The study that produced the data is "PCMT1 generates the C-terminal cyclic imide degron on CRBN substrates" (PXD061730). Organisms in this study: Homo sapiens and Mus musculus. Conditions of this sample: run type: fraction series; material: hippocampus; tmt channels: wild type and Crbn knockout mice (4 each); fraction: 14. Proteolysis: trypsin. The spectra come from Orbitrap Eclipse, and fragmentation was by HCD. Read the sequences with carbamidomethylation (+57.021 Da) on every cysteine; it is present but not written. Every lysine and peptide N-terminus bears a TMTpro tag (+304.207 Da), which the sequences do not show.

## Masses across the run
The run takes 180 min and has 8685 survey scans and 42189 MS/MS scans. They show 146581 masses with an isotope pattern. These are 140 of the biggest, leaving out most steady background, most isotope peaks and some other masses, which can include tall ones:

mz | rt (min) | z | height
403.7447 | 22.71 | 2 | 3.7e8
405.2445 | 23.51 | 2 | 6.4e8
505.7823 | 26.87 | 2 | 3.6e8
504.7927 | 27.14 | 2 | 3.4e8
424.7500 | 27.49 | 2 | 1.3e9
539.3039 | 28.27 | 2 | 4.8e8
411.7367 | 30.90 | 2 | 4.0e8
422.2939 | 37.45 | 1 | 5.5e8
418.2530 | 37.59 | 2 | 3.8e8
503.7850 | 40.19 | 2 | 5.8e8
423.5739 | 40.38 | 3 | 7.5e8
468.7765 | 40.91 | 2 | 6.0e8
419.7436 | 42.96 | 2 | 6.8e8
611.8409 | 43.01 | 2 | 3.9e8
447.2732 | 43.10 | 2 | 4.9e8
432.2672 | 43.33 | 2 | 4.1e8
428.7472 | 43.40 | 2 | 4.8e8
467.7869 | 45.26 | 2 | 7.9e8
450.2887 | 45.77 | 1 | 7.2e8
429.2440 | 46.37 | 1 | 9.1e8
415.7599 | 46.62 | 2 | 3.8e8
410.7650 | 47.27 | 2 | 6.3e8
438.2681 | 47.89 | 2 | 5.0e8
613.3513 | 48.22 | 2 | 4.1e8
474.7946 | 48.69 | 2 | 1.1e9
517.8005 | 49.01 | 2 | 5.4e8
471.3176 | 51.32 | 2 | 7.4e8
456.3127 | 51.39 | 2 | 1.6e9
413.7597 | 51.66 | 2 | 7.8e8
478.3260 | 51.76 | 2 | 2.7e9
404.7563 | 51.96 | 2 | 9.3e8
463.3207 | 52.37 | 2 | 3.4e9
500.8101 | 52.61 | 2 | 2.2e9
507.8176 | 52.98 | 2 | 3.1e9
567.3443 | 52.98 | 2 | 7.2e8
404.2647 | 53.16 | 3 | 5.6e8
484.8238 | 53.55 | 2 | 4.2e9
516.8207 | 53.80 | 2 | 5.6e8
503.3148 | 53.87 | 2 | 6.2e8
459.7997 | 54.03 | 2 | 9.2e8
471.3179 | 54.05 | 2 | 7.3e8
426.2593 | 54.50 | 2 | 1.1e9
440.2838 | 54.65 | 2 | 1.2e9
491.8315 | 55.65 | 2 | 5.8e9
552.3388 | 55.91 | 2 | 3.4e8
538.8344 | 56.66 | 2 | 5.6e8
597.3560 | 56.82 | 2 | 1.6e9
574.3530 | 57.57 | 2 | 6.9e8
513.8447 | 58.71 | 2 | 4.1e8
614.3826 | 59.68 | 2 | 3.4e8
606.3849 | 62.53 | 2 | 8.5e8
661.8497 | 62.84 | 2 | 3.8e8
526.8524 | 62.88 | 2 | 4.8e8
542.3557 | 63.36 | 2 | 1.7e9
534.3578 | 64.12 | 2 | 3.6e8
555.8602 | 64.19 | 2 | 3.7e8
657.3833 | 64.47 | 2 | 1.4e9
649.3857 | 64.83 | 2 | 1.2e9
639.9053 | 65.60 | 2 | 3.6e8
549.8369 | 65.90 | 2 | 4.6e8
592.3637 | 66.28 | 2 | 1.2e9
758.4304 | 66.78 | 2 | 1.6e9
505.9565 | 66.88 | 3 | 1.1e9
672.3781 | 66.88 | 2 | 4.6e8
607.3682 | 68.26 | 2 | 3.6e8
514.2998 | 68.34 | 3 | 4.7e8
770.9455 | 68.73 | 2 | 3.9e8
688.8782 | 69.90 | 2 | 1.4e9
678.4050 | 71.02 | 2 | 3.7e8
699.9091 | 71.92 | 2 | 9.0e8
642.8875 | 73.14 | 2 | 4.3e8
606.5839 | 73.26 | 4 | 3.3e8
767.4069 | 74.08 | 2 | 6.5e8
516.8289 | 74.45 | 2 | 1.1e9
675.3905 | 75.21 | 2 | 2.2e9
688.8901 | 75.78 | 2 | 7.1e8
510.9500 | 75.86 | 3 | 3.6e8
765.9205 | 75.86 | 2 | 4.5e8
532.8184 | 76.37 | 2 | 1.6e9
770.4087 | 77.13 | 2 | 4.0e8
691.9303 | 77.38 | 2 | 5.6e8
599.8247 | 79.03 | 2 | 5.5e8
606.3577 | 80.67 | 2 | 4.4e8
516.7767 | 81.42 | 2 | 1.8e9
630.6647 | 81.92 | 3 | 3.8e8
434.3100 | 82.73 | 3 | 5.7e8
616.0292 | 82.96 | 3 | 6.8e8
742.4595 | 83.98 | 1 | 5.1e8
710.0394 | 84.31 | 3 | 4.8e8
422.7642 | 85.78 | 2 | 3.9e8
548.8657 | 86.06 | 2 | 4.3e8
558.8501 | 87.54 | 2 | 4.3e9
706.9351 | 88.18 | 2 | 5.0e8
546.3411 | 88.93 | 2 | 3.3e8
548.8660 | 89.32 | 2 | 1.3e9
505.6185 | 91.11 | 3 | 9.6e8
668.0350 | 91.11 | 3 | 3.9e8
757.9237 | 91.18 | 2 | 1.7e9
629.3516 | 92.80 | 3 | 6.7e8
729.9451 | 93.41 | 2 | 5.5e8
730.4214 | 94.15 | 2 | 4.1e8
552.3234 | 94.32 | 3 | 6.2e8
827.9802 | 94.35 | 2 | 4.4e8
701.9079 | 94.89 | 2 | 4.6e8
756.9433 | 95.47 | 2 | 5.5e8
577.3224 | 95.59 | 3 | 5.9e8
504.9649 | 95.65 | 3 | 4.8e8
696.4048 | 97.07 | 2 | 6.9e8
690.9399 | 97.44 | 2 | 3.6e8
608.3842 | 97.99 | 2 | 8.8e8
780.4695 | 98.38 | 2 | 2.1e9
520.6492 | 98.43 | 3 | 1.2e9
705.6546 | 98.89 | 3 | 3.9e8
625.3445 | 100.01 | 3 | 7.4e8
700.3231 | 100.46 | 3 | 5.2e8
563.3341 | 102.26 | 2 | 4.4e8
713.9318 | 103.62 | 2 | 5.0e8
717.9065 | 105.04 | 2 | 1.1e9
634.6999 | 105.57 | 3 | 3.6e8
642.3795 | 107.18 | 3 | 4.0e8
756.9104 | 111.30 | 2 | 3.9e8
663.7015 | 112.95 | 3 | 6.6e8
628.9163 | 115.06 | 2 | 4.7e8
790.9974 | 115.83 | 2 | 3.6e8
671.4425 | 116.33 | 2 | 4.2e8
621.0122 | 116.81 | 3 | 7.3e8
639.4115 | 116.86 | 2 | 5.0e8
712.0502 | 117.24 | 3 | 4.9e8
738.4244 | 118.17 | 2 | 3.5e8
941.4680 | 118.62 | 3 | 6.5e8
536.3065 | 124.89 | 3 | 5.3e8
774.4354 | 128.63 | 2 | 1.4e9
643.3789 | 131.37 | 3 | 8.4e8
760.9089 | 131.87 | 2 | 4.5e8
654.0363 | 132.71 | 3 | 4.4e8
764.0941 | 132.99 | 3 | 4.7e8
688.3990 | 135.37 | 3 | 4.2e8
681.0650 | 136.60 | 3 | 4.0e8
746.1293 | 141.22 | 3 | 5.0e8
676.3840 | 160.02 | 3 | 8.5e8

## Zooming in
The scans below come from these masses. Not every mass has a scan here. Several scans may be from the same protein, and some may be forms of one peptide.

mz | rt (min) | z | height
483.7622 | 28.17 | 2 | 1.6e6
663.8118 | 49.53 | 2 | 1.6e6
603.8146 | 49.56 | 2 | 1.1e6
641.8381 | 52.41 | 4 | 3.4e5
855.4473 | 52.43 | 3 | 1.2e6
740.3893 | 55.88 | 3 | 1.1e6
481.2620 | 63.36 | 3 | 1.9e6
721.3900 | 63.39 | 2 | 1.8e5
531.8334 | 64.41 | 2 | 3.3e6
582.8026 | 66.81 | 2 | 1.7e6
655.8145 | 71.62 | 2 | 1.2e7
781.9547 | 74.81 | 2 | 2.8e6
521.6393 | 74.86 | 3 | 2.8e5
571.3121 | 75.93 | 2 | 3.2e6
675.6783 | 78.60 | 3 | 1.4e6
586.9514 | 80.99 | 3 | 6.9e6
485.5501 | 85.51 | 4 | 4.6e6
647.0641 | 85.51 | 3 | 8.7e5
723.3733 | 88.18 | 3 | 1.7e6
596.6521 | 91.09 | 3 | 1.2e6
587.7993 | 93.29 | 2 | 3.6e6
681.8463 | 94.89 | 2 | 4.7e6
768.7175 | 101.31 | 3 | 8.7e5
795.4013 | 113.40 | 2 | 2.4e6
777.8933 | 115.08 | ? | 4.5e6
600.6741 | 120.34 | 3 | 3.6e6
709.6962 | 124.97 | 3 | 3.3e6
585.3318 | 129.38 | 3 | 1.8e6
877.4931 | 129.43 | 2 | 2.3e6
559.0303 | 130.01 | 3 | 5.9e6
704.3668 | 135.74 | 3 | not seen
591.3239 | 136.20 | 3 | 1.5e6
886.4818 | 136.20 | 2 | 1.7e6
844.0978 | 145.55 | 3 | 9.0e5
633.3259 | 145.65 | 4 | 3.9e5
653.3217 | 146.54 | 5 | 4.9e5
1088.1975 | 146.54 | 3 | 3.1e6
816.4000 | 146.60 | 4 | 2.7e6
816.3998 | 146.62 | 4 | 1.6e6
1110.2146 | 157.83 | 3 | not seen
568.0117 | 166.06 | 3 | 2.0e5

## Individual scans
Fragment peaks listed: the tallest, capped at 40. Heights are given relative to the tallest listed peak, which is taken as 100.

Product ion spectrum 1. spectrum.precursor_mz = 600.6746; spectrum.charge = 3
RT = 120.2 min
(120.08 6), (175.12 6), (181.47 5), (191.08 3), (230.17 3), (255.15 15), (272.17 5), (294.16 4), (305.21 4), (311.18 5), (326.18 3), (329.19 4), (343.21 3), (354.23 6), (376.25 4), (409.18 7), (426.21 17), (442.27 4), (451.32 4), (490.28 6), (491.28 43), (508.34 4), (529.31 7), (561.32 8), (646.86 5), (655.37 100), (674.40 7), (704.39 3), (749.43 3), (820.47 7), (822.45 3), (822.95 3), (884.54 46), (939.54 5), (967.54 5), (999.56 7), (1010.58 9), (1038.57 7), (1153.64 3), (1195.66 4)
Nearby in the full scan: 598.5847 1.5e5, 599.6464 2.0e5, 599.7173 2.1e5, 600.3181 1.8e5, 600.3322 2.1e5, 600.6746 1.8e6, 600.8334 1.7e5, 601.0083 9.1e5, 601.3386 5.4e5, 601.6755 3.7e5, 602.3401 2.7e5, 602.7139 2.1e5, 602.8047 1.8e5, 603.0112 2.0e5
Fragment matches: 175.12 is y1+ +R, 272.17 is y2+ +P, 343.21 is y3+ +A, 490.28 is y4+ +F, 561.32 is y5+ +A, 674.40 is y6+ +L, 884.54 is y8+ +PL, 999.56 is y9+ +D, 655.37 is y12++ +PGR, 376.25 is b1+ +A, 491.28 is b2+ +D, 255.15 is y2-NH3+, 326.18 is y3-NH3+, 329.19 is y6-NH3++, 1195.66 is y11-NH3+, 311.18 is PGR internal, 426.21 is DPGR internal, 120.08 is Imm-F, 305.21 is cleaved tag
Leading candidate: ADPGRDPLLAFAPR
Conf.: 0.99
Source protein: Leucine zipper putative tumor suppressor 3 (Lzts3, A2AHG0)

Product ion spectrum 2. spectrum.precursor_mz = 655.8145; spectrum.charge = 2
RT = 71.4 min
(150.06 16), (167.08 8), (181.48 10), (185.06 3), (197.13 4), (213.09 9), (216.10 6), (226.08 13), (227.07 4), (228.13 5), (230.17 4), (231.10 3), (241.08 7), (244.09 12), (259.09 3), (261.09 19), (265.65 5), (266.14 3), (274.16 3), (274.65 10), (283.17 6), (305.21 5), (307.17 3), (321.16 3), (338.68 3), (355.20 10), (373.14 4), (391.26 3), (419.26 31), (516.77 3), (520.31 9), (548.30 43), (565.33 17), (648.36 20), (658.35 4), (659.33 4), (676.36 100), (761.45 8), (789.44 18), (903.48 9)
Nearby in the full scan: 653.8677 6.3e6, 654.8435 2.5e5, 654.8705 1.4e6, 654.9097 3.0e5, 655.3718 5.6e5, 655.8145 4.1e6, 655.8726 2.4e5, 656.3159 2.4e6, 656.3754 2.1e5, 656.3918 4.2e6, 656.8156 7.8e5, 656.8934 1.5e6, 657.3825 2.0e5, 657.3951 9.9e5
Fragment matches: 150.06 is y1+ +M, 419.26 is b1+ +N, 548.30 is b2+ +E, 676.36 is b3+ +Q, 789.44 is b4+ +I, 903.48 is b5+ +N, 261.09 is y2-H2O+, 658.35 is b3-H2O+, 659.33 is b3-NH3+, 391.26 is a1+, 520.31 is a2+, 648.36 is a3+, 761.45 is a4+, 216.10 is NE-CO internal, 226.08 is NE-H2O internal, 228.13 is IN internal, 231.10 is EE-CO internal, 241.08 is EE-H2O internal, 244.09 is NE internal, 259.09 is EE internal, 373.14 is NEE internal, 305.21 is cleaved tag
Leading candidate: NEQINEEM
Conf.: 0.99
Source protein: Secretogranin-2 (Scg2, Q03517)

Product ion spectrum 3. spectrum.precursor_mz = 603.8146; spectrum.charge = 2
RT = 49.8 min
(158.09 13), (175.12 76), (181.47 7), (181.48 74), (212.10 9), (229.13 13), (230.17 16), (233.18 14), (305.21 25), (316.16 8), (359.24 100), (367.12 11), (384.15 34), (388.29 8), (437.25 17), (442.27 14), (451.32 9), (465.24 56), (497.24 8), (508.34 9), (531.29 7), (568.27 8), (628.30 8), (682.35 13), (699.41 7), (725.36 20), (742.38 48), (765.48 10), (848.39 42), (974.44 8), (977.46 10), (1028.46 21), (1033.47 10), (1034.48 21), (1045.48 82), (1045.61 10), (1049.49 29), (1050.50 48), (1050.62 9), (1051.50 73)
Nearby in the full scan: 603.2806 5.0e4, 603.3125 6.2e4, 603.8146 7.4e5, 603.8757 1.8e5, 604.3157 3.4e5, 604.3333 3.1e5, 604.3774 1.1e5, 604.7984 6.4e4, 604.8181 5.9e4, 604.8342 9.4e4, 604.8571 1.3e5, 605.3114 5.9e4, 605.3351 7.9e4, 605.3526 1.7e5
Fragment matches: 175.12 is y1+ +R, 359.24 is y3+ +LA, 531.29 is y5+ +GD, 742.38 is y7+ +PN, 465.24 is b1+ +C, 848.39 is b5+, 158.09 is y1-NH3+, 229.13 is y2-NH3+, 628.30 is y6-NH3+, 725.36 is y7-NH3+, 437.25 is a1+, 384.15 is PNGD internal, 497.24 is PNGDL internal, 568.27 is PNGDLA internal, 305.21 is cleaved tag
Leading candidate: CPNGDLAR
Conf.: 0.95
Source protein: Tectonin beta-propeller repeat-containing protein 2 (TECPR2, O15040, Homo sapiens)

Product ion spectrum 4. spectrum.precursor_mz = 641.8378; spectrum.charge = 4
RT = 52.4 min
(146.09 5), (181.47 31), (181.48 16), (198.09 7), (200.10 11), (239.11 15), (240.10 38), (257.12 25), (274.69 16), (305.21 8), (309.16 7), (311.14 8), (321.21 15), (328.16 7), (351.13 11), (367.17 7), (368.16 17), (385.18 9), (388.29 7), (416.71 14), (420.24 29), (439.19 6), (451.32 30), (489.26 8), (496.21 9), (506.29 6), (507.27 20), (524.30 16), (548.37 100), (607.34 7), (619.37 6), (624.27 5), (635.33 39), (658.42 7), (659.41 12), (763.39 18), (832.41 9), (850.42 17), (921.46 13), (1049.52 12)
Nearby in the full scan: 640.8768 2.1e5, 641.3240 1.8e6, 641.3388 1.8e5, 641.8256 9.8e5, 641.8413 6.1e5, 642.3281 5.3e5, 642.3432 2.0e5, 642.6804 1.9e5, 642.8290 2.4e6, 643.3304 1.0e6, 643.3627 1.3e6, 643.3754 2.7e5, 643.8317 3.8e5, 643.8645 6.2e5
Fragment matches: 451.32 is y1+ +K, 548.37 is y2+ +P, 274.69 is y2++, 420.24 is b1+ +D, 507.27 is b2+ +S, 635.33 is b3+ +Q, 763.39 is b4+ +Q, 850.42 is b5+ +S, 921.46 is b6+ +A, 1049.52 is b7+ +Q, 658.42 is y3-H2O+, 659.41 is y3-NH3+, 489.26 is b2-H2O+, 832.41 is b5-H2O+, 607.34 is a3+, 200.10 is AQ internal, 257.12 is QQ internal, 328.16 is AQQ internal, 385.18 is QQQ internal, 305.21 is cleaved tag
Leading candidate: DSQQSAQQQQQQAQQPK
Conf.: 0.99
Source protein: Cyclin-K (Ccnk, O88874)

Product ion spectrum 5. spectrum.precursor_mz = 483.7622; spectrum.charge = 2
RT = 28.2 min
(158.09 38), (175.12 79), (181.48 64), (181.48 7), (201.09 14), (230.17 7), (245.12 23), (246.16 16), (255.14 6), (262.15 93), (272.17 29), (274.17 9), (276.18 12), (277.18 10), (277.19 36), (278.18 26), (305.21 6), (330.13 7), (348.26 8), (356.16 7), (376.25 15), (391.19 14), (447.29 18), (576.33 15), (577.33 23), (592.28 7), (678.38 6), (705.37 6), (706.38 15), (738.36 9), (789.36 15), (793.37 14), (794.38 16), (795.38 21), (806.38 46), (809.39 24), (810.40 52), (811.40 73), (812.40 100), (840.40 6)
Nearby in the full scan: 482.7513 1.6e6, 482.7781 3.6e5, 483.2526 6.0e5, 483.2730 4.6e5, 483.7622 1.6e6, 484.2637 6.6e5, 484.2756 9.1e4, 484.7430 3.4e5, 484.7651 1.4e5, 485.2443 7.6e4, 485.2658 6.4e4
Fragment matches: none made
Leading candidate: unknown

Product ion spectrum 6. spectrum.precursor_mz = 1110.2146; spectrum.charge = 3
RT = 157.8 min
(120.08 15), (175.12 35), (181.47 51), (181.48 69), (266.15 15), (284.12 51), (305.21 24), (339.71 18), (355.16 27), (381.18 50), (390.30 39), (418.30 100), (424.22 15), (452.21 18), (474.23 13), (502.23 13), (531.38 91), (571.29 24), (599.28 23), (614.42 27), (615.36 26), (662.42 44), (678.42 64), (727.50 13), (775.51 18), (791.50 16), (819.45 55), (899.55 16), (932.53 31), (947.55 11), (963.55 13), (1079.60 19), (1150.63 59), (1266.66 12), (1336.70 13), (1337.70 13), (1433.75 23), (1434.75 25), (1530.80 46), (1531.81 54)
Fragment matches: 175.12 is y1+ +R, 615.36 is y6+, 819.45 is y8+ +GF, 932.53 is y9+ +I, 1079.60 is y10+ +F, 1150.63 is y11+ +A, 1336.70 is y13+ +AD, 1433.75 is y14+ +P, 1530.80 is y15+ +P, 418.30 is b1+ +I, 531.38 is b2+ +I, 678.42 is b3+ +M[Oxidation], 791.50 is b4+ +I, 963.55 is b6+ +GD, 614.42 is b3-CH4SO+, 727.50 is b4-CH4SO+, 899.55 is b6-CH4SO+, 390.30 is a1+, 266.15 is PPA internal, 284.12 is PAD internal, 355.16 is PADA internal, 381.18 is PPAD internal, 452.21 is PPADA internal, 502.23 is PADAF internal, 599.28 is PPADAF internal, 120.08 is Imm-F, 305.21 is cleaved tag, 1337.70 is y13+ 13C, 1434.75 is y14+ 13C, 1531.81 is y15+ 13C
Leading candidate: IIM[Oxidation]IGDGATDMEACPPADAFIGFGGNVIR
Conf.: 0.55
Alternative assignments: IIMIGDGATDM[Oxidation]EACPPADAFIGFGGNVIR, probability 0.45
Source protein: Phosphoserine phosphatase (Psph, Q99LS3)

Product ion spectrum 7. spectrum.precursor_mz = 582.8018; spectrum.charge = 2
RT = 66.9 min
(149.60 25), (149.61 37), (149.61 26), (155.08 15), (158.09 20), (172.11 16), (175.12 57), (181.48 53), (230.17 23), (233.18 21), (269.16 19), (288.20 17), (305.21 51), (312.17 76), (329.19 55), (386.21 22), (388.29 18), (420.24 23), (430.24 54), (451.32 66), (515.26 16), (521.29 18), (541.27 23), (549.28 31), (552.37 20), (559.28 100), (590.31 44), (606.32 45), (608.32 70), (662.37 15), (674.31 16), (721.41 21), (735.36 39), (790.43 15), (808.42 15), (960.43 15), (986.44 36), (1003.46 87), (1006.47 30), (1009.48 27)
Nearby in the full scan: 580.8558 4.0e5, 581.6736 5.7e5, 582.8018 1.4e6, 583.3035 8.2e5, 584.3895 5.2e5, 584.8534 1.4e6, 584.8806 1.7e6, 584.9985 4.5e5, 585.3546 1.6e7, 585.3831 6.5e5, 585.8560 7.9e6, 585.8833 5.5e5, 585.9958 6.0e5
Fragment matches: 175.12 is y1+ +R, 329.19 is y3+ +PG, 430.24 is y4+ +T, 559.28 is y5+ +E, 674.31 is y6+ +D, 606.32 is b2+ +WD, 735.36 is b3+ +E, 158.09 is y1-NH3+, 312.17 is y3-NH3+, 541.27 is y5-H2O+, 305.21 is cleaved tag
Leading candidate: WDETPGR
Conf.: 0.99
Source protein: Splicing factor 3B subunit 1 (Sf3b1, Q99NB9)

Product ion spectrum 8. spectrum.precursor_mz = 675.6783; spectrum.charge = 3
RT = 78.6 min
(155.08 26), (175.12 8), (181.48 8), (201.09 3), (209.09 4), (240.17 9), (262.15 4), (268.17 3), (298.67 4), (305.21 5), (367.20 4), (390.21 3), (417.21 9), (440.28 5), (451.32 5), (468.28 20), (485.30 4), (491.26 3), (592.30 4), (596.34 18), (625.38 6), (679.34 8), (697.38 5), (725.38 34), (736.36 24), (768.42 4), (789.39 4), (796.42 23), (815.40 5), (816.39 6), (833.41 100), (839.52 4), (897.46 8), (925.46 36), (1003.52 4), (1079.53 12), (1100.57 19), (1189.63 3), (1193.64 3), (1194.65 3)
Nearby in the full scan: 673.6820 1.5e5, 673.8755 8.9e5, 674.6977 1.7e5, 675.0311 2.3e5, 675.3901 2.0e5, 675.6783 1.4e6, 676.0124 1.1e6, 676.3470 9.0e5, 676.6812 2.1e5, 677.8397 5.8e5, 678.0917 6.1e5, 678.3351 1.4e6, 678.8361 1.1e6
Fragment matches: 175.12 is y1+ +R, 390.21 is y3+ +SQ, 491.26 is y4+ +T, 592.30 is y5+ +T, 679.34 is y6+ +S, 736.36 is y7+ +G, 833.41 is y8+ +P, 417.21 is y8++, 1003.52 is y10+ +GI, 1100.57 is y11+ +P, 468.28 is b1+ +Y, 596.34 is b2+ +Q, 725.38 is b3+ +E, 796.42 is b4+ +A, 925.46 is b5+ +E, 1079.53 is b7+ +PG, 815.40 is y8-H2O+, 816.39 is y8-NH3+, 440.28 is a1+, 697.38 is a3+, 768.42 is a4+, 897.46 is a5+, 155.08 is PG internal, 201.09 is EA internal, 268.17 is PGI internal, 305.21 is cleaved tag
Leading candidate: YQEAEPGIPGSTTSQR
Conf.: 0.99
Source protein: Splicing regulator ARVCF (Arvcf, P98203)

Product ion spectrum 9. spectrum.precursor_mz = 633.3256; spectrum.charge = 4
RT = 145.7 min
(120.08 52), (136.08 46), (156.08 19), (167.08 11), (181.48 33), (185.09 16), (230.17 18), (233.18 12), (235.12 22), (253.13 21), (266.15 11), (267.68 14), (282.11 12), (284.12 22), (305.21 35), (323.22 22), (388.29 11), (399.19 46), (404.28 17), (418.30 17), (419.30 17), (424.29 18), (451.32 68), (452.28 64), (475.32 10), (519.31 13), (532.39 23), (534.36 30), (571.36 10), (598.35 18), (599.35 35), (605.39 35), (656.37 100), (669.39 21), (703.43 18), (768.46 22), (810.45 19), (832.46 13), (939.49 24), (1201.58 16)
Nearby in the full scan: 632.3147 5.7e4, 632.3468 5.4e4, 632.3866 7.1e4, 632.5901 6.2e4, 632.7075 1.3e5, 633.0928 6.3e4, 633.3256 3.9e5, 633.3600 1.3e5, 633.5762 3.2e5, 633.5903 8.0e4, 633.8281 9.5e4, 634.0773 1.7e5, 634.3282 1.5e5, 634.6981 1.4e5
Fragment matches: 451.32 is y1+ +K, 598.35 is y2+ +M[Oxidation], 669.39 is y3+ +A, 832.46 is y4+ +Y, 452.28 is b1+ +F, 599.35 is b2+ +F, 656.37 is b3+ +G, 810.45 is b5+ +PG, 939.49 is b6+ +E, 1201.58 is b8+ +FD, 534.36 is y2-CH4SO+, 605.39 is y3-CH4SO+, 768.46 is y4-CH4SO+, 424.29 is a1+, 571.36 is a2+, 167.08 is PS-H2O internal, 185.09 is PS internal, 284.12 is PGE internal, 399.19 is DPSV internal, 120.08 is Imm-F, 136.08 is Imm-Y, 305.21 is cleaved tag
Leading candidate: FFGPGEFDPSVDVYAM[Oxidation]K
Conf.: 0.99
Source protein: Phosphatidylinositol 5-phosphate 4-kinase type-2 beta (Pip4k2b, Q80XI4)

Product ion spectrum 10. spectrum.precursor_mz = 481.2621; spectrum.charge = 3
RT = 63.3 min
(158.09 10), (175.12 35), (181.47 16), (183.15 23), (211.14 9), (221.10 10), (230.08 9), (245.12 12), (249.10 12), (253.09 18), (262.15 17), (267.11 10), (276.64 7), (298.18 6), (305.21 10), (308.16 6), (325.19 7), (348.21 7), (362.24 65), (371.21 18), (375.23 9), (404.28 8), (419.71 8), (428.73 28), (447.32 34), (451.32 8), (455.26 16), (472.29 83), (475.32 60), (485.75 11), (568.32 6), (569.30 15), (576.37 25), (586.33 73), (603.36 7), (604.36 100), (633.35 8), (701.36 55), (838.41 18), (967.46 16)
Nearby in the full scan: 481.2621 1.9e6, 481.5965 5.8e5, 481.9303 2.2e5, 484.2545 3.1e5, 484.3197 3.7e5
Fragment matches: 175.12 is y1+ +R, 262.15 is y2+ +S, 375.23 is y3+ +I, 472.29 is y4+ +P, 586.33 is y5+ +N, 701.36 is y6+ +D, 838.41 is y7+ +H, 419.71 is y7++, 967.46 is y8+ +E, 362.24 is b1+ +G, 475.32 is b2+ +I, 604.36 is b3+ +E, 371.21 is b4++ +H, 428.73 is b5++ +D, 485.75 is b6++ +N, 158.09 is y1-NH3+, 245.12 is y2-NH3+, 455.26 is y4-NH3+, 568.32 is y5-H2O+, 569.30 is y5-NH3+, 447.32 is a2+, 576.37 is a3+, 183.15 is PI-CO internal, 211.14 is PI internal, 230.08 is DN internal, 249.10 is EH-H2O internal, 253.09 is HD internal, 267.11 is EH internal, 298.18 is PIS internal, 325.19 is NPI internal, 305.21 is cleaved tag
Leading candidate: GIEHDNPISR
Conf.: 0.99
Source protein: Transformation/transcription domain-associated protein (Trrap, Q80YV3)

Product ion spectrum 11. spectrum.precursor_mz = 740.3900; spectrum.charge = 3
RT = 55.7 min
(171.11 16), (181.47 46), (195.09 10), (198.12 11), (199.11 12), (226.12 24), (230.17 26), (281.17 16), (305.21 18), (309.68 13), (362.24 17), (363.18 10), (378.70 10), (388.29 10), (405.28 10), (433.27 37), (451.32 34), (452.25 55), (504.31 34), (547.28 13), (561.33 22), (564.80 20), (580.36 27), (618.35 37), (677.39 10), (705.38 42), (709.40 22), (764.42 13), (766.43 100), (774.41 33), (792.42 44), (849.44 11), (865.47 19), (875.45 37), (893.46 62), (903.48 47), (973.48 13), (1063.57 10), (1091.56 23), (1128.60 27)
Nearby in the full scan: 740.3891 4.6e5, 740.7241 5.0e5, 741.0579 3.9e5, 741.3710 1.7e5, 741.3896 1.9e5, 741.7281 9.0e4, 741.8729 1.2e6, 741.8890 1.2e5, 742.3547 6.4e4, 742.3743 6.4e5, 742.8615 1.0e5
Fragment matches: 451.32 is y1+ +K, 580.36 is y2+ +E, 709.40 is y3+ +E, 766.43 is y4+ +G, 903.48 is y5+ +H, 452.25 is y5++, 1128.60 is y7+ +PQ, 564.80 is y7++, 362.24 is b1+ +G, 433.27 is b2+ +A, 504.31 is b3+ +A, 561.33 is b4+ +G, 618.35 is b5+ +G, 705.38 is b6+ +S, 792.42 is b7+ +S, 893.46 is b8+ +T, 1091.56 is b10+ +PT, 774.41 is b7-H2O+, 875.45 is b8-H2O+, 405.28 is a2+, 677.39 is a6+, 764.42 is a7+, 865.47 is a8+, 1063.57 is a10+, 171.11 is TP-CO internal, 195.09 is HG internal, 198.12 is PQ-CO internal, 199.11 is TP internal, 226.12 is PQ internal, 363.18 is PQH internal, 305.21 is cleaved tag
Leading candidate: GAAGGSSTPTPQHGEEK
Conf.: 0.99
Source protein: Leucine zipper putative tumor suppressor 3 (Lzts3, A2AHG0)

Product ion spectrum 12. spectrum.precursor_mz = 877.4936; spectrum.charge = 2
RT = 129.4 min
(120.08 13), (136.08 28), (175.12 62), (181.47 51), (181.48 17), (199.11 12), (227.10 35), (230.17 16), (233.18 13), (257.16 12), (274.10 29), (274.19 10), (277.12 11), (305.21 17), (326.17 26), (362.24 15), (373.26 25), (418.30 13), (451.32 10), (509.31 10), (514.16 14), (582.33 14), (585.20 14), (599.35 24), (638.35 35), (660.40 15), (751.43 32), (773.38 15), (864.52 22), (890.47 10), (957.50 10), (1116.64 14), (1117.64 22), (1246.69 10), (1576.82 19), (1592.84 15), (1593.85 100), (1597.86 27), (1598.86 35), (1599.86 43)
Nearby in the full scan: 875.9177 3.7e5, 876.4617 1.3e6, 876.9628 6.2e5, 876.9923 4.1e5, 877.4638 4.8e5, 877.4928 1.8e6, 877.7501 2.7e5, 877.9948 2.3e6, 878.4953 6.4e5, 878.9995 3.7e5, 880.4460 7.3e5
Fragment matches: 175.12 is y1+ +R, 274.19 is y2+ +V, 373.26 is y3+ +V, 599.35 is y5+ +PE, 890.47 is y7+ +YQ, 1116.64 is y9+ +LL, 362.24 is b1+ +G, 509.31 is b2+ +F, 638.35 is b3+ +E, 751.43 is b4+ +L, 864.52 is b5+ +L, 257.16 is y2-NH3+, 582.33 is y5-NH3+, 326.17 is PEV internal, 120.08 is Imm-F, 136.08 is Imm-Y, 305.21 is cleaved tag
Leading candidate: GFELLYQPEVVR
Conf.: 0.99
Source protein: Splicing regulator ARVCF (Arvcf, P98203)

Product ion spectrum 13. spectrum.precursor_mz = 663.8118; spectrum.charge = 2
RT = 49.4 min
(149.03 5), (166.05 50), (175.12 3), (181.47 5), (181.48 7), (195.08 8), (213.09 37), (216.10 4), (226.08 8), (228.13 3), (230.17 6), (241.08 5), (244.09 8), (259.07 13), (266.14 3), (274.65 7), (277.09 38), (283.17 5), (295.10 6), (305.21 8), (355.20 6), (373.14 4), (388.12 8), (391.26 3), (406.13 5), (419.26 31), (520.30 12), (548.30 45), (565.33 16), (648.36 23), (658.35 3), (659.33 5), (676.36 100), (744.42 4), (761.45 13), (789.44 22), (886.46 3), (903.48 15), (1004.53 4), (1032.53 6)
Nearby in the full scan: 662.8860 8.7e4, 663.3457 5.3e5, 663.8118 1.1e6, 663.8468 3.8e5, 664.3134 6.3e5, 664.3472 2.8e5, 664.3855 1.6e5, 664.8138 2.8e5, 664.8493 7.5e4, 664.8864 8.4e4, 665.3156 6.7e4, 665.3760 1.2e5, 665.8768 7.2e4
Against scan 2, the neutral mass is about 15.99 Da heavier. Shared peaks include scan 2's b1+, b2+, b3+, b4+ and b5+. Moved by the same mass: scan 2's y1+ to 166.05.
Fragment matches: 166.05 is y1+ +M[Oxidation], 295.10 is y2+ +E, 419.26 is b1+ +N, 548.30 is b2+ +E, 676.36 is b3+ +Q, 789.44 is b4+ +I, 903.48 is b5+ +N, 1032.53 is b6+ +E, 277.09 is y2-H2O+, 406.13 is y3-H2O+, 658.35 is b3-H2O+, 659.33 is b3-NH3+, 886.46 is b5-NH3+, 391.26 is a1+, 520.30 is a2+, 648.36 is a3+, 761.45 is a4+, 1004.53 is a6+, 216.10 is NE-CO internal, 226.08 is NE-H2O internal, 228.13 is IN internal, 244.09 is NE internal, 373.14 is NEE internal, 305.21 is cleaved tag
Leading candidate: NEQINEEM[Oxidation]
Conf.: 0.99
Source protein: Secretogranin-2 (Scg2, Q03517)

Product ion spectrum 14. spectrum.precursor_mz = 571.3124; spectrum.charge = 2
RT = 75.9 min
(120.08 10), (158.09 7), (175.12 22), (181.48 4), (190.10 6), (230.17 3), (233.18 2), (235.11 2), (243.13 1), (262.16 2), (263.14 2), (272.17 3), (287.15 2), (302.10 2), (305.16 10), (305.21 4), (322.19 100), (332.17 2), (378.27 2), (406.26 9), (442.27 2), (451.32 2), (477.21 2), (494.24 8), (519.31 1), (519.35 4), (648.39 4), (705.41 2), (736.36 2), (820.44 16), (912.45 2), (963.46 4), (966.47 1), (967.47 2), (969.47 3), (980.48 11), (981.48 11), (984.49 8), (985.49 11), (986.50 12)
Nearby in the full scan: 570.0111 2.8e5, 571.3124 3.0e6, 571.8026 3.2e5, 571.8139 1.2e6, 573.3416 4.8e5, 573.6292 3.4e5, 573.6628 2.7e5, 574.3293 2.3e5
Fragment matches: 175.12 is y1+ +R, 322.19 is y2+ +F, 494.24 is y4+ +GD, 736.36 is y6+ +IE, 406.26 is b1+ +T, 519.35 is b2+ +I, 648.39 is b3+ +E, 705.41 is b4+ +G, 820.44 is b5+ +D, 158.09 is y1-NH3+, 305.16 is y2-NH3+, 477.21 is y4-NH3+, 378.27 is a1+, 243.13 is IE internal, 302.10 is EGD internal, 120.08 is Imm-F, 305.21 is cleaved tag
Leading candidate: TIEGDFR
Conf.: 0.99
Source protein: Aggrecan core protein (Acan, Q61282)

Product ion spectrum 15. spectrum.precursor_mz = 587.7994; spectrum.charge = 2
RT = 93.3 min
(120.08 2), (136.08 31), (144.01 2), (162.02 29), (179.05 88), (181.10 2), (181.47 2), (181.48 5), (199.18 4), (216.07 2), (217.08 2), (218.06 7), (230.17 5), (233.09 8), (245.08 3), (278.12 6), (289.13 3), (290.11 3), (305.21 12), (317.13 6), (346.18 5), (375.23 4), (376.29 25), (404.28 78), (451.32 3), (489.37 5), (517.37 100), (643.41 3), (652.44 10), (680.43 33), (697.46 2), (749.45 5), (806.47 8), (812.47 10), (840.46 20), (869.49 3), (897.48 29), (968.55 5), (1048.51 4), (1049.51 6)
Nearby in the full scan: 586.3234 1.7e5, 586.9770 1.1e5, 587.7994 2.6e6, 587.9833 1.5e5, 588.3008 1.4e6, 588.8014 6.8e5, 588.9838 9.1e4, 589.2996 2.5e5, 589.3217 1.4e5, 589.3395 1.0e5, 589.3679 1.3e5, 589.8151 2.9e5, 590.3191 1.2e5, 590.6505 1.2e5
Fragment matches: 179.05 is y1+ +C, 278.12 is y2+ +V, 404.28 is b1+ +V, 517.37 is b2+ +L, 680.43 is b3+ +Y, 840.46 is b4+ +C, 897.48 is b5+ +G, 317.13 is y3-H2O+, 376.29 is a1+, 489.37 is a2+, 652.44 is a3+, 812.47 is a4+, 869.49 is a5+, 218.06 is CG internal, 136.08 is Imm-Y, 305.21 is cleaved tag
Leading candidate: VLYCGVC
Conf.: 0.99
Source protein: Density-regulated protein (Denr, Q9CQJ6)

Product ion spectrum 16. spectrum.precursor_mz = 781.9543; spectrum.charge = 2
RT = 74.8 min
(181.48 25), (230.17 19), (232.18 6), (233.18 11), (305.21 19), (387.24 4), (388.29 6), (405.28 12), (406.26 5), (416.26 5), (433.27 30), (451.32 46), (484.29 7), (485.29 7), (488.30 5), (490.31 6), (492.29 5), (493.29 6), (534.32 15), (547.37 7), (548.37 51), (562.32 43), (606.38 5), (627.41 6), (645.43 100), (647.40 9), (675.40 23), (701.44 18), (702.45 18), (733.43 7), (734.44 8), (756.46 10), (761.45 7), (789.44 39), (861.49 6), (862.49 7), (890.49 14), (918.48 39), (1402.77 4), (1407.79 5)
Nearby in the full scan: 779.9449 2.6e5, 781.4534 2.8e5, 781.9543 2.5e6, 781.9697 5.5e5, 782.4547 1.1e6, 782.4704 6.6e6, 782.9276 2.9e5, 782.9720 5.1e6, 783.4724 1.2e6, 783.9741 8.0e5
Fragment matches: 451.32 is y1+ +K, 548.37 is y2+ +P, 645.43 is y3+ +P, 433.27 is b1+ +Q, 562.32 is b2+ +E, 675.40 is b3+ +L, 789.44 is b4+ +N, 918.48 is b5+ +E, 627.41 is y3-H2O+, 756.46 is y4-H2O+, 492.29 is y6-H2O++, 405.28 is a1+, 534.32 is a2+, 647.40 is a3+, 761.45 is a4+, 890.49 is a5+, 305.21 is cleaved tag
Leading candidate: QELNEPPK
Conf.: 0.99
Source protein: PDZ and LIM domain protein 1 (Pdlim1, O70400)
Looks chimeric with: TSLQQPGPK (2+), giving 493.29 is b2+, 606.38 is b3+, 702.45 is y4+, 734.44 is b4+, 862.49 is b5+

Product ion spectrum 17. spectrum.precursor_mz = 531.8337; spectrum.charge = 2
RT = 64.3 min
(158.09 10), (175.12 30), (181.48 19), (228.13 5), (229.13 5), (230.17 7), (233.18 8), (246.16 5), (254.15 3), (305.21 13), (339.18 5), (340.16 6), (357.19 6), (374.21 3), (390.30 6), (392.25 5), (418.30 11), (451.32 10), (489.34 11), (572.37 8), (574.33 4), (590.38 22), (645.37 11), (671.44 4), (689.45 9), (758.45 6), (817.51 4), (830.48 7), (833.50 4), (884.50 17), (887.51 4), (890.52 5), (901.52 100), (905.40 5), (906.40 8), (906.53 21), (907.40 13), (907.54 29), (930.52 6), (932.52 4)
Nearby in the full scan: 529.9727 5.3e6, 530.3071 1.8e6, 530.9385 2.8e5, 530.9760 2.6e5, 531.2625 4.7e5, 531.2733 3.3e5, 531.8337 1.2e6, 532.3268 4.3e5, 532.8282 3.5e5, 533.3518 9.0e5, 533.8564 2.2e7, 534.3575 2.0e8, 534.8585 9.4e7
Fragment matches: 175.12 is y1+ +R, 246.16 is y2+ +A, 374.21 is y3+ +Q, 574.33 is y5+ +TV, 645.37 is y6+ +A, 418.30 is b1+ +L, 489.34 is b2+ +A, 590.38 is b3+ +T, 689.45 is b4+ +V, 817.51 is b5+ +Q, 158.09 is y1-NH3+, 229.13 is y2-NH3+, 357.19 is y3-NH3+, 572.37 is b3-H2O+, 671.44 is b4-H2O+, 390.30 is a1+, 305.21 is cleaved tag
Leading candidate: LATVQAR
Conf.: 0.99
Source protein: Transformation/transcription domain-associated protein (Trrap, Q80YV3)

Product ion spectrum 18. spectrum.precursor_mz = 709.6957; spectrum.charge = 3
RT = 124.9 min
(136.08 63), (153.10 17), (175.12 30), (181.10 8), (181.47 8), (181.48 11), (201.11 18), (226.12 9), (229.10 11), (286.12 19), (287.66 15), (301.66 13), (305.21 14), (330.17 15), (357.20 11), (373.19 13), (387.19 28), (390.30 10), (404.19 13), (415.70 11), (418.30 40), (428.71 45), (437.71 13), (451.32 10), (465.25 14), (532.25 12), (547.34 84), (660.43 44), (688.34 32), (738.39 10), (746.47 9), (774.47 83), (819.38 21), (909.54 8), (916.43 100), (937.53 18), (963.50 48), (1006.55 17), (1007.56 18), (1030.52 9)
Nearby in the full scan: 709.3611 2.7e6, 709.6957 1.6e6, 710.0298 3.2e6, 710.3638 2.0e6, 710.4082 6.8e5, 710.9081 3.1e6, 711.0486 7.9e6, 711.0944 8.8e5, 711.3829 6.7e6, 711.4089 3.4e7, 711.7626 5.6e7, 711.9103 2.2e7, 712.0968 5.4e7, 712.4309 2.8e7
Fragment matches: 175.12 is y1+ +R, 404.19 is y4+ +GGD, 532.25 is y5+ +Q, 688.34 is y7+ +GV, 819.38 is y8+ +M, 916.43 is y9+ +P, 418.30 is b1+ +L, 547.34 is b2+ +E, 660.43 is b3+ +L, 774.47 is b4+ +N, 937.53 is b5+ +Y, 390.30 is a1+, 746.47 is a4+, 909.54 is a5+, 201.11 is PM-CO internal, 229.10 is PM internal, 286.12 is PMG internal, 136.08 is Imm-Y, 305.21 is cleaved tag
Leading candidate: LELNYCIPMGVQGGDR at M+1
Conf.: 0.90
Source protein: Sorting and assembly machinery component 50 homolog (Samm50, Q8BGH2)

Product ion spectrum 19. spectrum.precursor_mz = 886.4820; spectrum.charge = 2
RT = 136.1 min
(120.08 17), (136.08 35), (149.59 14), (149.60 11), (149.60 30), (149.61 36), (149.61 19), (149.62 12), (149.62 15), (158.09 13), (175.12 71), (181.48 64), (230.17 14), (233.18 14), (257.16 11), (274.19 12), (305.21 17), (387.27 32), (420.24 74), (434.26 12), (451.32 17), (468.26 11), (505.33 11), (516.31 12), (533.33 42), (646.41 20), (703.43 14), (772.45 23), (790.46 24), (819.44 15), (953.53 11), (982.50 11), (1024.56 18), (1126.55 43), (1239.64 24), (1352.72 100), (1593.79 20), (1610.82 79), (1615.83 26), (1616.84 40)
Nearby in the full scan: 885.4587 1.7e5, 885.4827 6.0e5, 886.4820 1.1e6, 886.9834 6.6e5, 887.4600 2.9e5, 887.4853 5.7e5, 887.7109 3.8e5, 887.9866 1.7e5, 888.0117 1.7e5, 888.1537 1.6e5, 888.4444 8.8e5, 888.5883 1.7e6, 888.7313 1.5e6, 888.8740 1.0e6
Fragment matches: 175.12 is y1+ +R, 274.19 is y2+ +V, 387.27 is y3+ +L, 516.31 is y4+ +E, 819.44 is y7+ +AMT, 982.50 is y8+ +Y, 1126.55 is y10+ +GS, 1239.64 is y11+ +I, 1352.72 is y12+ +L, 420.24 is b1+ +D, 533.33 is b2+ +L, 646.41 is b3+ +I, 703.43 is b4+ +G, 790.46 is b5+ +S, 953.53 is b6+ +Y, 1024.56 is b7+ +A, 158.09 is y1-NH3+, 257.16 is y2-NH3+, 772.45 is b5-H2O+, 505.33 is a2+, 136.08 is Imm-Y, 305.21 is cleaved tag
Leading candidate: DLIGSYAMTELVR
Conf.: 0.99
Source protein: Splicing regulator ARVCF (Arvcf, P98203)

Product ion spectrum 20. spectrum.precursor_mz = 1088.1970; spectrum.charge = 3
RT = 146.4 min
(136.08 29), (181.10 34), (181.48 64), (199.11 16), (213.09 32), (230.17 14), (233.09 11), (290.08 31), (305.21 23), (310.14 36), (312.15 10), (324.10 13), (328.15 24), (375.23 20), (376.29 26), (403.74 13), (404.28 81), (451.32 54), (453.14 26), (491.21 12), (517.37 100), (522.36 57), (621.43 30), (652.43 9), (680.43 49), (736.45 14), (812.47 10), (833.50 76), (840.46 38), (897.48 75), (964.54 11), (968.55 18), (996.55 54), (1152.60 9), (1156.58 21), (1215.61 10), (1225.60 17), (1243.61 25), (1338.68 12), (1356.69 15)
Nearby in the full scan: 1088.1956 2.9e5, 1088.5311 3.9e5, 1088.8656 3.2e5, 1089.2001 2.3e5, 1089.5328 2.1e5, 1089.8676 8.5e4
Against scan 15, the neutral mass is about 2087.98 Da heavier. The peaks in common include that scan's b1+, b2+, b3+, b4+ and b5+.
Fragment matches: 451.32 is y1+ +K, 522.36 is y2+ +A, 621.43 is y3+ +V, 736.45 is y4+ +D, 833.50 is y5+ +P, 964.54 is y6+ +M, 404.28 is b1+ +V, 517.37 is b2+ +L, 680.43 is b3+ +Y, 840.46 is b4+ +C, 897.48 is b5+ +G, 996.55 is b6+ +V, 1156.58 is b7+ +C, 1243.61 is b8+ +S, 1356.69 is b9+ +L, 1225.60 is b8-H2O+, 1338.68 is b9-H2O+, 376.29 is a1+, 652.43 is a3+, 812.47 is a4+, 968.55 is a6+, 1215.61 is a8+, 181.10 is PT-H2O internal, 199.11 is PT internal, 213.09 is PD internal, 290.08 is CE internal, 310.14 is PTE-H2O internal, 312.15 is PDV internal, 324.10 is YC internal, 328.15 is PTE internal, 453.14 is EYC internal, 491.21 is PTEY internal, 136.08 is Imm-Y, 305.21 is cleaved tag
Leading candidate: VLYCGVCSLPTEYCEYMPDVAK
Conf.: 0.99
Source protein: Density-regulated protein (Denr, Q9CQJ6)

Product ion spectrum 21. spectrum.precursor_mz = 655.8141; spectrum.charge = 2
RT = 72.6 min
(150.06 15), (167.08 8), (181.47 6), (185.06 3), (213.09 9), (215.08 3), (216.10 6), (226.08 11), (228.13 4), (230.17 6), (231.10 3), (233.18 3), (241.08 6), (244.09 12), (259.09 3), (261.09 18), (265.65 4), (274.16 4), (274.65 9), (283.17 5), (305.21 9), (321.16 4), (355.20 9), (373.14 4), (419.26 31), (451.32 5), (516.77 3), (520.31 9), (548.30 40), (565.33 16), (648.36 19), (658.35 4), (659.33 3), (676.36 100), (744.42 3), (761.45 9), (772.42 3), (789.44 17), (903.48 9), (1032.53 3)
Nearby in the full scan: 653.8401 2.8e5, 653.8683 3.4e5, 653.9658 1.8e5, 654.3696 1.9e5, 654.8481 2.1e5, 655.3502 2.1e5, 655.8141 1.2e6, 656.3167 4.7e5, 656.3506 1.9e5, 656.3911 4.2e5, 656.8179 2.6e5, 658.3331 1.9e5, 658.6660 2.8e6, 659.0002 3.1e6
The same precursor as scan 2. Recurring here: that scan's b1+, b2+, b3+, b4+, b5+ and y1+.
Fragment matches: 150.06 is y1+ +M, 419.26 is b1+ +N, 548.30 is b2+ +E, 676.36 is b3+ +Q, 789.44 is b4+ +I, 903.48 is b5+ +N, 1032.53 is b6+ +E, 261.09 is y2-H2O+, 658.35 is b3-H2O+, 659.33 is b3-NH3+, 772.42 is b4-NH3+, 520.31 is a2+, 648.36 is a3+, 761.45 is a4+, 216.10 is NE-CO internal, 226.08 is NE-H2O internal, 228.13 is IN internal, 231.10 is EE-CO internal, 241.08 is EE-H2O internal, 244.09 is NE internal, 259.09 is EE internal, 373.14 is NEE internal, 305.21 is cleaved tag
Leading candidate: NEQINEEM
Conf.: 0.99
Source protein: Secretogranin-2 (Scg2, Q03517)

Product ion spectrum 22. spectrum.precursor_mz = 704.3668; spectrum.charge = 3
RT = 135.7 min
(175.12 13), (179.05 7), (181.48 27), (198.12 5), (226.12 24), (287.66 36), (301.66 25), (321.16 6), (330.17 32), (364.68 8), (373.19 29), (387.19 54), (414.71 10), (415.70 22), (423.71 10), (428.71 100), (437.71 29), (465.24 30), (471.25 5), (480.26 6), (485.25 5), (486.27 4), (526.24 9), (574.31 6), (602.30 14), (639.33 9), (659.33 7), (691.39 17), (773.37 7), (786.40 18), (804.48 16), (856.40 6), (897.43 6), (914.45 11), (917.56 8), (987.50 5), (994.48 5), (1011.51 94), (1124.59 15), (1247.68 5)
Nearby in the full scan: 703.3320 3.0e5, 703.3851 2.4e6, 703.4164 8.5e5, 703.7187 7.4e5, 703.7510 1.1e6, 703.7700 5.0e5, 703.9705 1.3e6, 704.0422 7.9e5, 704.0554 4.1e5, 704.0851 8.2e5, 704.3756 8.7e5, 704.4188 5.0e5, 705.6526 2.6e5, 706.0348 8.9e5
Fragment matches: 175.12 is y1+ +R, 526.24 is y4+ +GMY, 639.33 is y5+ +L, 786.40 is y6+ +F, 914.45 is y7+ +Q, 1011.51 is y8+ +P, 1124.59 is y9+ +L, 465.24 is b1+ +C, 602.30 is b2+ +H, 301.66 is b2++, 659.33 is b3+ +G, 330.17 is b3++, 773.37 is b4+ +N, 387.19 is b4++, 437.71 is b5++ +T, 987.50 is b6+ +L, 321.16 is y2-NH3+, 897.43 is y7-NH3+, 994.48 is y8-NH3+, 856.40 is b5-H2O+, 428.71 is b5-H2O++, 485.25 is b6-H2O++, 574.31 is a2+, 198.12 is PQ-CO internal, 226.12 is PQ internal, 373.19 is PQF internal, 486.27 is LPQF internal
Leading candidate: CHGNTLLPQFLGMYR
Conf.: 0.99
Source protein: Phosphatidylinositol 5-phosphate 4-kinase type-2 beta (Pip4k2b, Q80XI4) (or a close relative)

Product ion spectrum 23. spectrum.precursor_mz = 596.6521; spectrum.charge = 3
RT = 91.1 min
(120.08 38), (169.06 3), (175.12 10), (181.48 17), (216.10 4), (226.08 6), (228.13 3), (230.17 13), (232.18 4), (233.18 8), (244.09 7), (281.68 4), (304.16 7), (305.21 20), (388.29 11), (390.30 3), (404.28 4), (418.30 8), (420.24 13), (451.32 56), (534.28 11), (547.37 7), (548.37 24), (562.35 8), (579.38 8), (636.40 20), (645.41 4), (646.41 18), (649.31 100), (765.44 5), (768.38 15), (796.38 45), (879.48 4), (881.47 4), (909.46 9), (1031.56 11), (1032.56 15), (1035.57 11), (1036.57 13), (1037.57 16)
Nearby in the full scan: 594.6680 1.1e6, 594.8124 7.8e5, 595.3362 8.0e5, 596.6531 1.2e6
Fragment matches: 451.32 is y1+ +K, 579.38 is y2+ +Q, 636.40 is y3+ +G, 765.44 is y4+ +E, 879.48 is y5+ +N, 420.24 is b1+ +D, 534.28 is b2+ +N, 649.31 is b3+ +D, 796.38 is b4+ +F, 909.46 is b5+ +L, 562.35 is y2-NH3+, 281.68 is y2-NH3++, 768.38 is a4+, 881.47 is a5+, 216.10 is NE-CO internal, 226.08 is NE-H2O internal, 228.13 is LN internal, 244.09 is NE internal, 120.08 is Imm-F, 305.21 is cleaved tag
Leading candidate: DNDFLNEGQK
Conf.: 0.65
Alternative assignments: DNDFINEGQK, probability 0.35
Source protein: Phosphatidylinositol 5-phosphate 4-kinase type-2 beta (Pip4k2b, Q80XI4) (or a close relative)

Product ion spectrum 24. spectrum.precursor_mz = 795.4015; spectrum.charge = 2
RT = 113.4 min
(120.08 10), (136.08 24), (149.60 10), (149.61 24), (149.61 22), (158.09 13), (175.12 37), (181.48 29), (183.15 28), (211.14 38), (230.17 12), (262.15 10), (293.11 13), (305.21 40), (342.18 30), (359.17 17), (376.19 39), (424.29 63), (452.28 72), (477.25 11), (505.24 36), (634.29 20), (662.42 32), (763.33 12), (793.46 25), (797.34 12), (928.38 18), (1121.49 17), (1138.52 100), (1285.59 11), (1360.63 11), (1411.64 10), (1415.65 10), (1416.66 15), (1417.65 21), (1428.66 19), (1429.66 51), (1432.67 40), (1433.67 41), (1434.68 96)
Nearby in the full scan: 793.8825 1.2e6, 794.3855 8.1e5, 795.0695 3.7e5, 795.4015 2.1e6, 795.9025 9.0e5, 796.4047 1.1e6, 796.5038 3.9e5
Fragment matches: 175.12 is y1+ +R, 262.15 is y2+ +S, 376.19 is y3+ +N, 505.24 is y4+ +E, 797.34 is y6+ +YE, 928.38 is y7+ +M, 1138.52 is y9+ +PL, 452.28 is b1+ +F, 662.42 is b3+ +PL, 793.46 is b4+ +M, 158.09 is y1-NH3+, 359.17 is y3-NH3+, 1121.49 is y9-NH3+, 424.29 is a1+, 183.15 is PL-CO internal, 211.14 is PL internal, 293.11 is YE internal, 342.18 is PLM internal, 634.29 is PLMYE internal, 763.33 is PLMYEE internal, 120.08 is Imm-F, 136.08 is Imm-Y, 305.21 is cleaved tag
Leading candidate: FPLMYEENSR
Conf.: 0.99
Source protein: Secretogranin-2 (Scg2, Q03517)

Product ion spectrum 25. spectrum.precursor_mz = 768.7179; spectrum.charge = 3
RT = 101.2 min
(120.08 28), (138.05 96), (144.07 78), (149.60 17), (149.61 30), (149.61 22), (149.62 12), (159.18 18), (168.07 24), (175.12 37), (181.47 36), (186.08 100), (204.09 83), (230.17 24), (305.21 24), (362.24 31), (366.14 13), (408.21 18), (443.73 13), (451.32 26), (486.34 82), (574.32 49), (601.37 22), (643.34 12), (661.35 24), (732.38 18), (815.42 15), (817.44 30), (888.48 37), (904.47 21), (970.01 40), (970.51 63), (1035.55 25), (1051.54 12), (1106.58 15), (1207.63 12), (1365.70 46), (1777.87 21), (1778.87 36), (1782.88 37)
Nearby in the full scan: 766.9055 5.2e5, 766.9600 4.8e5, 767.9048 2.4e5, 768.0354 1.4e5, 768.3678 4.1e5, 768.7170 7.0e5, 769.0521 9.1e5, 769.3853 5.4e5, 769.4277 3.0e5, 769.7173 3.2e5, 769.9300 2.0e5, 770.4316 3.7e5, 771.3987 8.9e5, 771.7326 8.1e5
Fragment matches: 175.12 is y1+ +R, 486.34 is y4+ +LVV, 601.37 is y5+ +D, 817.44 is y7+ +SE, 888.48 is y8+ +A, 1035.55 is y9+ +F, 1106.58 is y10+ +A, 1207.63 is y11+ +T, 1365.70 is y13+ +SA, 362.24 is b1+ +G, 574.32 is b3+ +PD, 661.35 is b4+ +S, 732.38 is b5+ +A, 904.47 is b7+ +TA, 1051.54 is b8+ +F, 643.34 is b4-H2O+, 815.42 is b6-H2O+, 138.05 is HexNAc fragment, 144.07 is HexNAc fragment, 168.07 is HexNAc-2H2O, 186.08 is HexNAc-H2O, 204.09 is HexNAc, 366.14 is HexHexNAc, 970.01 is Y0++, 120.08 is Imm-F, 305.21 is cleaved tag, 970.51 is Y0++ 13C
Leading candidate: GPDSATAFASEDLVVR + O-linked sugar of composition HexNAc1Hex1 (+365.132 Da) (site open)
Conf.: 0.90
Source protein: Aggrecan core protein (Acan, Q61282)

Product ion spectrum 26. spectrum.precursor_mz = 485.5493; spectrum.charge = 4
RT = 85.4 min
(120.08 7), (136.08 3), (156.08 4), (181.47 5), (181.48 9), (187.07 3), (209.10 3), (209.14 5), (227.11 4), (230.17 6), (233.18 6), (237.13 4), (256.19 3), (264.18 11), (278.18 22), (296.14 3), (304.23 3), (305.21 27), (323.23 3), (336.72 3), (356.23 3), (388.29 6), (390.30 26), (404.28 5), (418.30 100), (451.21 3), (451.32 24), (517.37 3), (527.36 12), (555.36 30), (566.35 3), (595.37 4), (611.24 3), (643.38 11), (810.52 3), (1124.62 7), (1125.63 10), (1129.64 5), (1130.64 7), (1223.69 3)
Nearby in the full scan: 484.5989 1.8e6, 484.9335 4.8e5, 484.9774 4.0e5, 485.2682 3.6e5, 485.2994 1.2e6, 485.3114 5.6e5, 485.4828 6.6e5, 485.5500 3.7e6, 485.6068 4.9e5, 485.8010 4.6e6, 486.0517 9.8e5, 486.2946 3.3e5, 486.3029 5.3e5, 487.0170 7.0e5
Fragment matches: 451.32 is y1+ +K, 643.38 is y6++, 418.30 is b1+ +L, 555.36 is b2+ +H, 278.18 is b2++, 356.23 is b4++ +VG, 390.30 is a1+, 527.36 is a2+, 187.07 is GE internal, 209.14 is HV-CO internal, 237.13 is HV internal, 305.21 is cleaved tag
Leading candidate: LHVGEESKK
Conf.: 0.99
Source protein: Phosphatidylinositol 5-phosphate 4-kinase type-2 beta (Pip4k2b, Q80XI4)

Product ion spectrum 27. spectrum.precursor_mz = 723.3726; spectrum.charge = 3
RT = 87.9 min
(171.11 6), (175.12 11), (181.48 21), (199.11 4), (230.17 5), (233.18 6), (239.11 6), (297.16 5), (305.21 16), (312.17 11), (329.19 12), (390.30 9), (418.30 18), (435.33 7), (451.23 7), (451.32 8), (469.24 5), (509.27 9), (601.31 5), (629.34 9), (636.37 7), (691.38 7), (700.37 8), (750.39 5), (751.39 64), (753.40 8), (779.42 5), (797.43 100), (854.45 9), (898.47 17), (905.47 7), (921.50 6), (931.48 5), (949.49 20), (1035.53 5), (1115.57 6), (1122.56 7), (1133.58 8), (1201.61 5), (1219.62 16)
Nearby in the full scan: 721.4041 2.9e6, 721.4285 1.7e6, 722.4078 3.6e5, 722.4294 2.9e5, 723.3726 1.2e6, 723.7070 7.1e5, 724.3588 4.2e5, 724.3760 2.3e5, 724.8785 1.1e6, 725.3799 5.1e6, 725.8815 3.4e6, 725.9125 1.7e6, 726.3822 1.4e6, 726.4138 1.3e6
Fragment matches: 175.12 is y1+ +R, 329.19 is y3+ +PG, 629.34 is y7+, 700.37 is y8+ +A, 797.43 is y9+ +P, 898.47 is y10+ +T, 1035.53 is y11+ +H, 1122.56 is y12+ +S, 1219.62 is y13+ +P, 418.30 is b1+ +I, 636.37 is b2+ +W[Dioxidation], 751.39 is b3+ +D, 949.49 is b5+ +PT, 1133.58 is b7+ +PS, 312.17 is y3-NH3+, 779.42 is y9-H2O+, 509.27 is y11-H2O++, 1201.61 is y13-H2O+, 601.31 is y13-H2O++, 931.48 is b5-H2O+, 1115.57 is b7-H2O+, 390.30 is a1+, 921.50 is a5+, 171.11 is PT-CO internal, 199.11 is PT internal, 239.11 is HT internal, 297.16 is PAGA internal, 469.24 is PAGAAT internal, 305.21 is cleaved tag
Leading candidate: IW[Dioxidation]DPTPSHTPAGAATPGR
Conf.: 0.90
Source protein: Splicing factor 3B subunit 1 (Sf3b1, Q99NB9)

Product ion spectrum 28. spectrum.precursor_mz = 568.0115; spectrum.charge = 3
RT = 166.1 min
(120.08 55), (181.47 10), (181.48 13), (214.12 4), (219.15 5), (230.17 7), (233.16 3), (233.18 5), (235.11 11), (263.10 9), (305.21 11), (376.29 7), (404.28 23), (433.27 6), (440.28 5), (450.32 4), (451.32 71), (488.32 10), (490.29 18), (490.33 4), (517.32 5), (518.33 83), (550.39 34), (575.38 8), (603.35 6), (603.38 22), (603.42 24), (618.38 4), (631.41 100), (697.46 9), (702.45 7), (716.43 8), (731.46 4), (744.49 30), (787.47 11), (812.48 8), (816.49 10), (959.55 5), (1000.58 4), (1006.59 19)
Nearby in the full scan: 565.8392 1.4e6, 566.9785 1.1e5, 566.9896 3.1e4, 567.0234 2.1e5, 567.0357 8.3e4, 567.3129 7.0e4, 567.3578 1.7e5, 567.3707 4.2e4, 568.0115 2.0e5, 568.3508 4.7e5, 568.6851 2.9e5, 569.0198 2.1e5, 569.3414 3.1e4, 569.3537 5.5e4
Fragment matches: 488.32 is y4+, 603.35 is y5+ +D, 716.43 is y6+ +L, 787.47 is y7+ +A, 1000.58 is y9+ +NV, 433.27 is b1+ +Q, 490.29 is b2+ +G, 603.38 is b3+ +L, 702.45 is b4+ +V, 816.49 is b5+ +N, 575.38 is a3+, 305.21 is cleaved tag
Leading candidate: QGLVNVALDILSR
Conf.: 0.99
Source protein: Transformation/transcription domain-associated protein (Trrap, Q80YV3)
Looks chimeric with: VNILFDFVK (3+), giving 451.32 is y1+, 518.33 is b2+, 550.39 is y2+, 631.41 is b3+, 697.46 is y3+, 744.49 is b4+, 812.48 is y4+, 959.55 is y5+, 1006.59 is b6+

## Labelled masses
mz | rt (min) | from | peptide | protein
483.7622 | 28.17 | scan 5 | unknown | -
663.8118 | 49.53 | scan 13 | NEQINEEM[Oxidation] | Scg2
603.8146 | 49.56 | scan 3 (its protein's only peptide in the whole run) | CPNGDLAR | TECPR2 (rests on one peptide)
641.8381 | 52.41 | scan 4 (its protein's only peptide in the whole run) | DSQQSAQQQQQQAQQPK | Ccnk (rests on one peptide)
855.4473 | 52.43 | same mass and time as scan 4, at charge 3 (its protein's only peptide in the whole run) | DSQQSAQQQQQQAQQPK | Ccnk (rests on one peptide)
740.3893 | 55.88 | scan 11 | GAAGGSSTPTPQHGEEK | Lzts3
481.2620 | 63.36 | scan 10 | GIEHDNPISR | Trrap
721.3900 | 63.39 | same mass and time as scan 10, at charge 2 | GIEHDNPISR | Trrap
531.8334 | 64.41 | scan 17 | LATVQAR | Trrap
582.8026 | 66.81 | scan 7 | WDETPGR | Sf3b1
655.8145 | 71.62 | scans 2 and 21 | NEQINEEM | Scg2
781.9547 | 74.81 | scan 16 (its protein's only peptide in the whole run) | QELNEPPK | Pdlim1 (rests on one peptide)
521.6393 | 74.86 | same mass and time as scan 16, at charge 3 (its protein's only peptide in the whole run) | QELNEPPK | Pdlim1 (rests on one peptide)
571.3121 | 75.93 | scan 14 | TIEGDFR | Acan
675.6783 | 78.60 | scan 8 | YQEAEPGIPGSTTSQR | Arvcf
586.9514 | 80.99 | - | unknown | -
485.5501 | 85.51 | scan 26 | LHVGEESKK | Pip4k2b
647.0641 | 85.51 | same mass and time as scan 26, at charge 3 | LHVGEESKK | Pip4k2b
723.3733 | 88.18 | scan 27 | IW[Dioxidation]DPTPSHTPAGAATPGR | Sf3b1
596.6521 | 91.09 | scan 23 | DNDFLNEGQK (I or L uncertain) | Pip4k2b (or a close relative)
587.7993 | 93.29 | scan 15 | VLYCGVC | Denr
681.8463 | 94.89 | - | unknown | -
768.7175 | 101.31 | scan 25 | GPDSATAFASEDLVVR with O-linked sugar of composition HexNAc1Hex1 (+365.132 Da); the site is not settled | Acan
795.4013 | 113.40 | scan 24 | FPLMYEENSR | Scg2
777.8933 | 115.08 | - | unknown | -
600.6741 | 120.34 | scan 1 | ADPGRDPLLAFAPR | Lzts3
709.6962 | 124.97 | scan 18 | LELNYCIPMGVQGGDR at M+1 | Samm50
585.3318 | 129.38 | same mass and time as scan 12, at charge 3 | GFELLYQPEVVR | Arvcf
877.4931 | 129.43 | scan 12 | GFELLYQPEVVR | Arvcf
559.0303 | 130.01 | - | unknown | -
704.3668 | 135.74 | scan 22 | CHGNTLLPQFLGMYR | Pip4k2b (or a close relative)
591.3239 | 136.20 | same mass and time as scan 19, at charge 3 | DLIGSYAMTELVR | Arvcf
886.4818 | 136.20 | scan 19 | DLIGSYAMTELVR | Arvcf
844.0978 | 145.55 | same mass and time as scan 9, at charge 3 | FFGPGEFDPSVDVYAM[Oxidation]K | Pip4k2b
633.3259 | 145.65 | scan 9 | FFGPGEFDPSVDVYAM[Oxidation]K | Pip4k2b
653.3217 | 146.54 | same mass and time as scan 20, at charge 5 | VLYCGVCSLPTEYCEYMPDVAK | Denr
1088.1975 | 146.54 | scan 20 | VLYCGVCSLPTEYCEYMPDVAK | Denr
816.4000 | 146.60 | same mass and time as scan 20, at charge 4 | VLYCGVCSLPTEYCEYMPDVAK | Denr
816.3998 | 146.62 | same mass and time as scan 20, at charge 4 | VLYCGVCSLPTEYCEYMPDVAK | Denr
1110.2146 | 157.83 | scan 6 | IIM[Oxidation]IGDGATDMEACPPADAFIGFGGNVIR (site uncertain) | Psph
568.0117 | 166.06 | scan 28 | QGLVNVALDILSR | Trrap

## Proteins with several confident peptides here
- Scans 1 and 11: 2 peptides of Leucine zipper putative tumor suppressor 3 (Lzts3, A2AHG0). These scans cover residues 41-54 and 668-684 of its 700 residues.
- Scans 2, 13, 21 and 24: 2 peptides of Secretogranin-2 (Scg2, Q03517). These scans cover residues 168-177 and 277-284 of its 617 residues.
- Scans 7 and 27: 2 peptides of Splicing factor 3B subunit 1 (Sf3b1, Q99NB9). These scans cover residues 232-238 and 253-270 of its 1304 residues.
- Scans 8, 12 and 19: 3 peptides of Splicing regulator ARVCF (Arvcf, P98203). These scans cover residues 594-609, 655-666 and 745-757 of its 962 residues.
- Scans 9, 22, 23 and 26: 4 peptides of Phosphatidylinositol 5-phosphate 4-kinase type-2 beta (Pip4k2b, Q80XI4). These scans cover residues 174-188, 240-258 and 336-352 of its 416 residues. 2 of the peptides could also come from a close relative.
- Scans 10, 17 and 28: 3 peptides of Transformation/transcription domain-associated protein (Trrap, Q80YV3). These scans cover residues 1739-1751, 2311-2320 and 2325-2331 of its 2565 residues.
- Scans 14 and 25: 2 peptides of Aggrecan core protein (Acan, Q61282). These scans cover residues 452-467 and 1985-1991 of its 2132 residues.
- Scans 15 and 20: 2 peptides of Density-regulated protein (Denr, Q9CQJ6). These scans cover residues 31-52 of its 198 residues.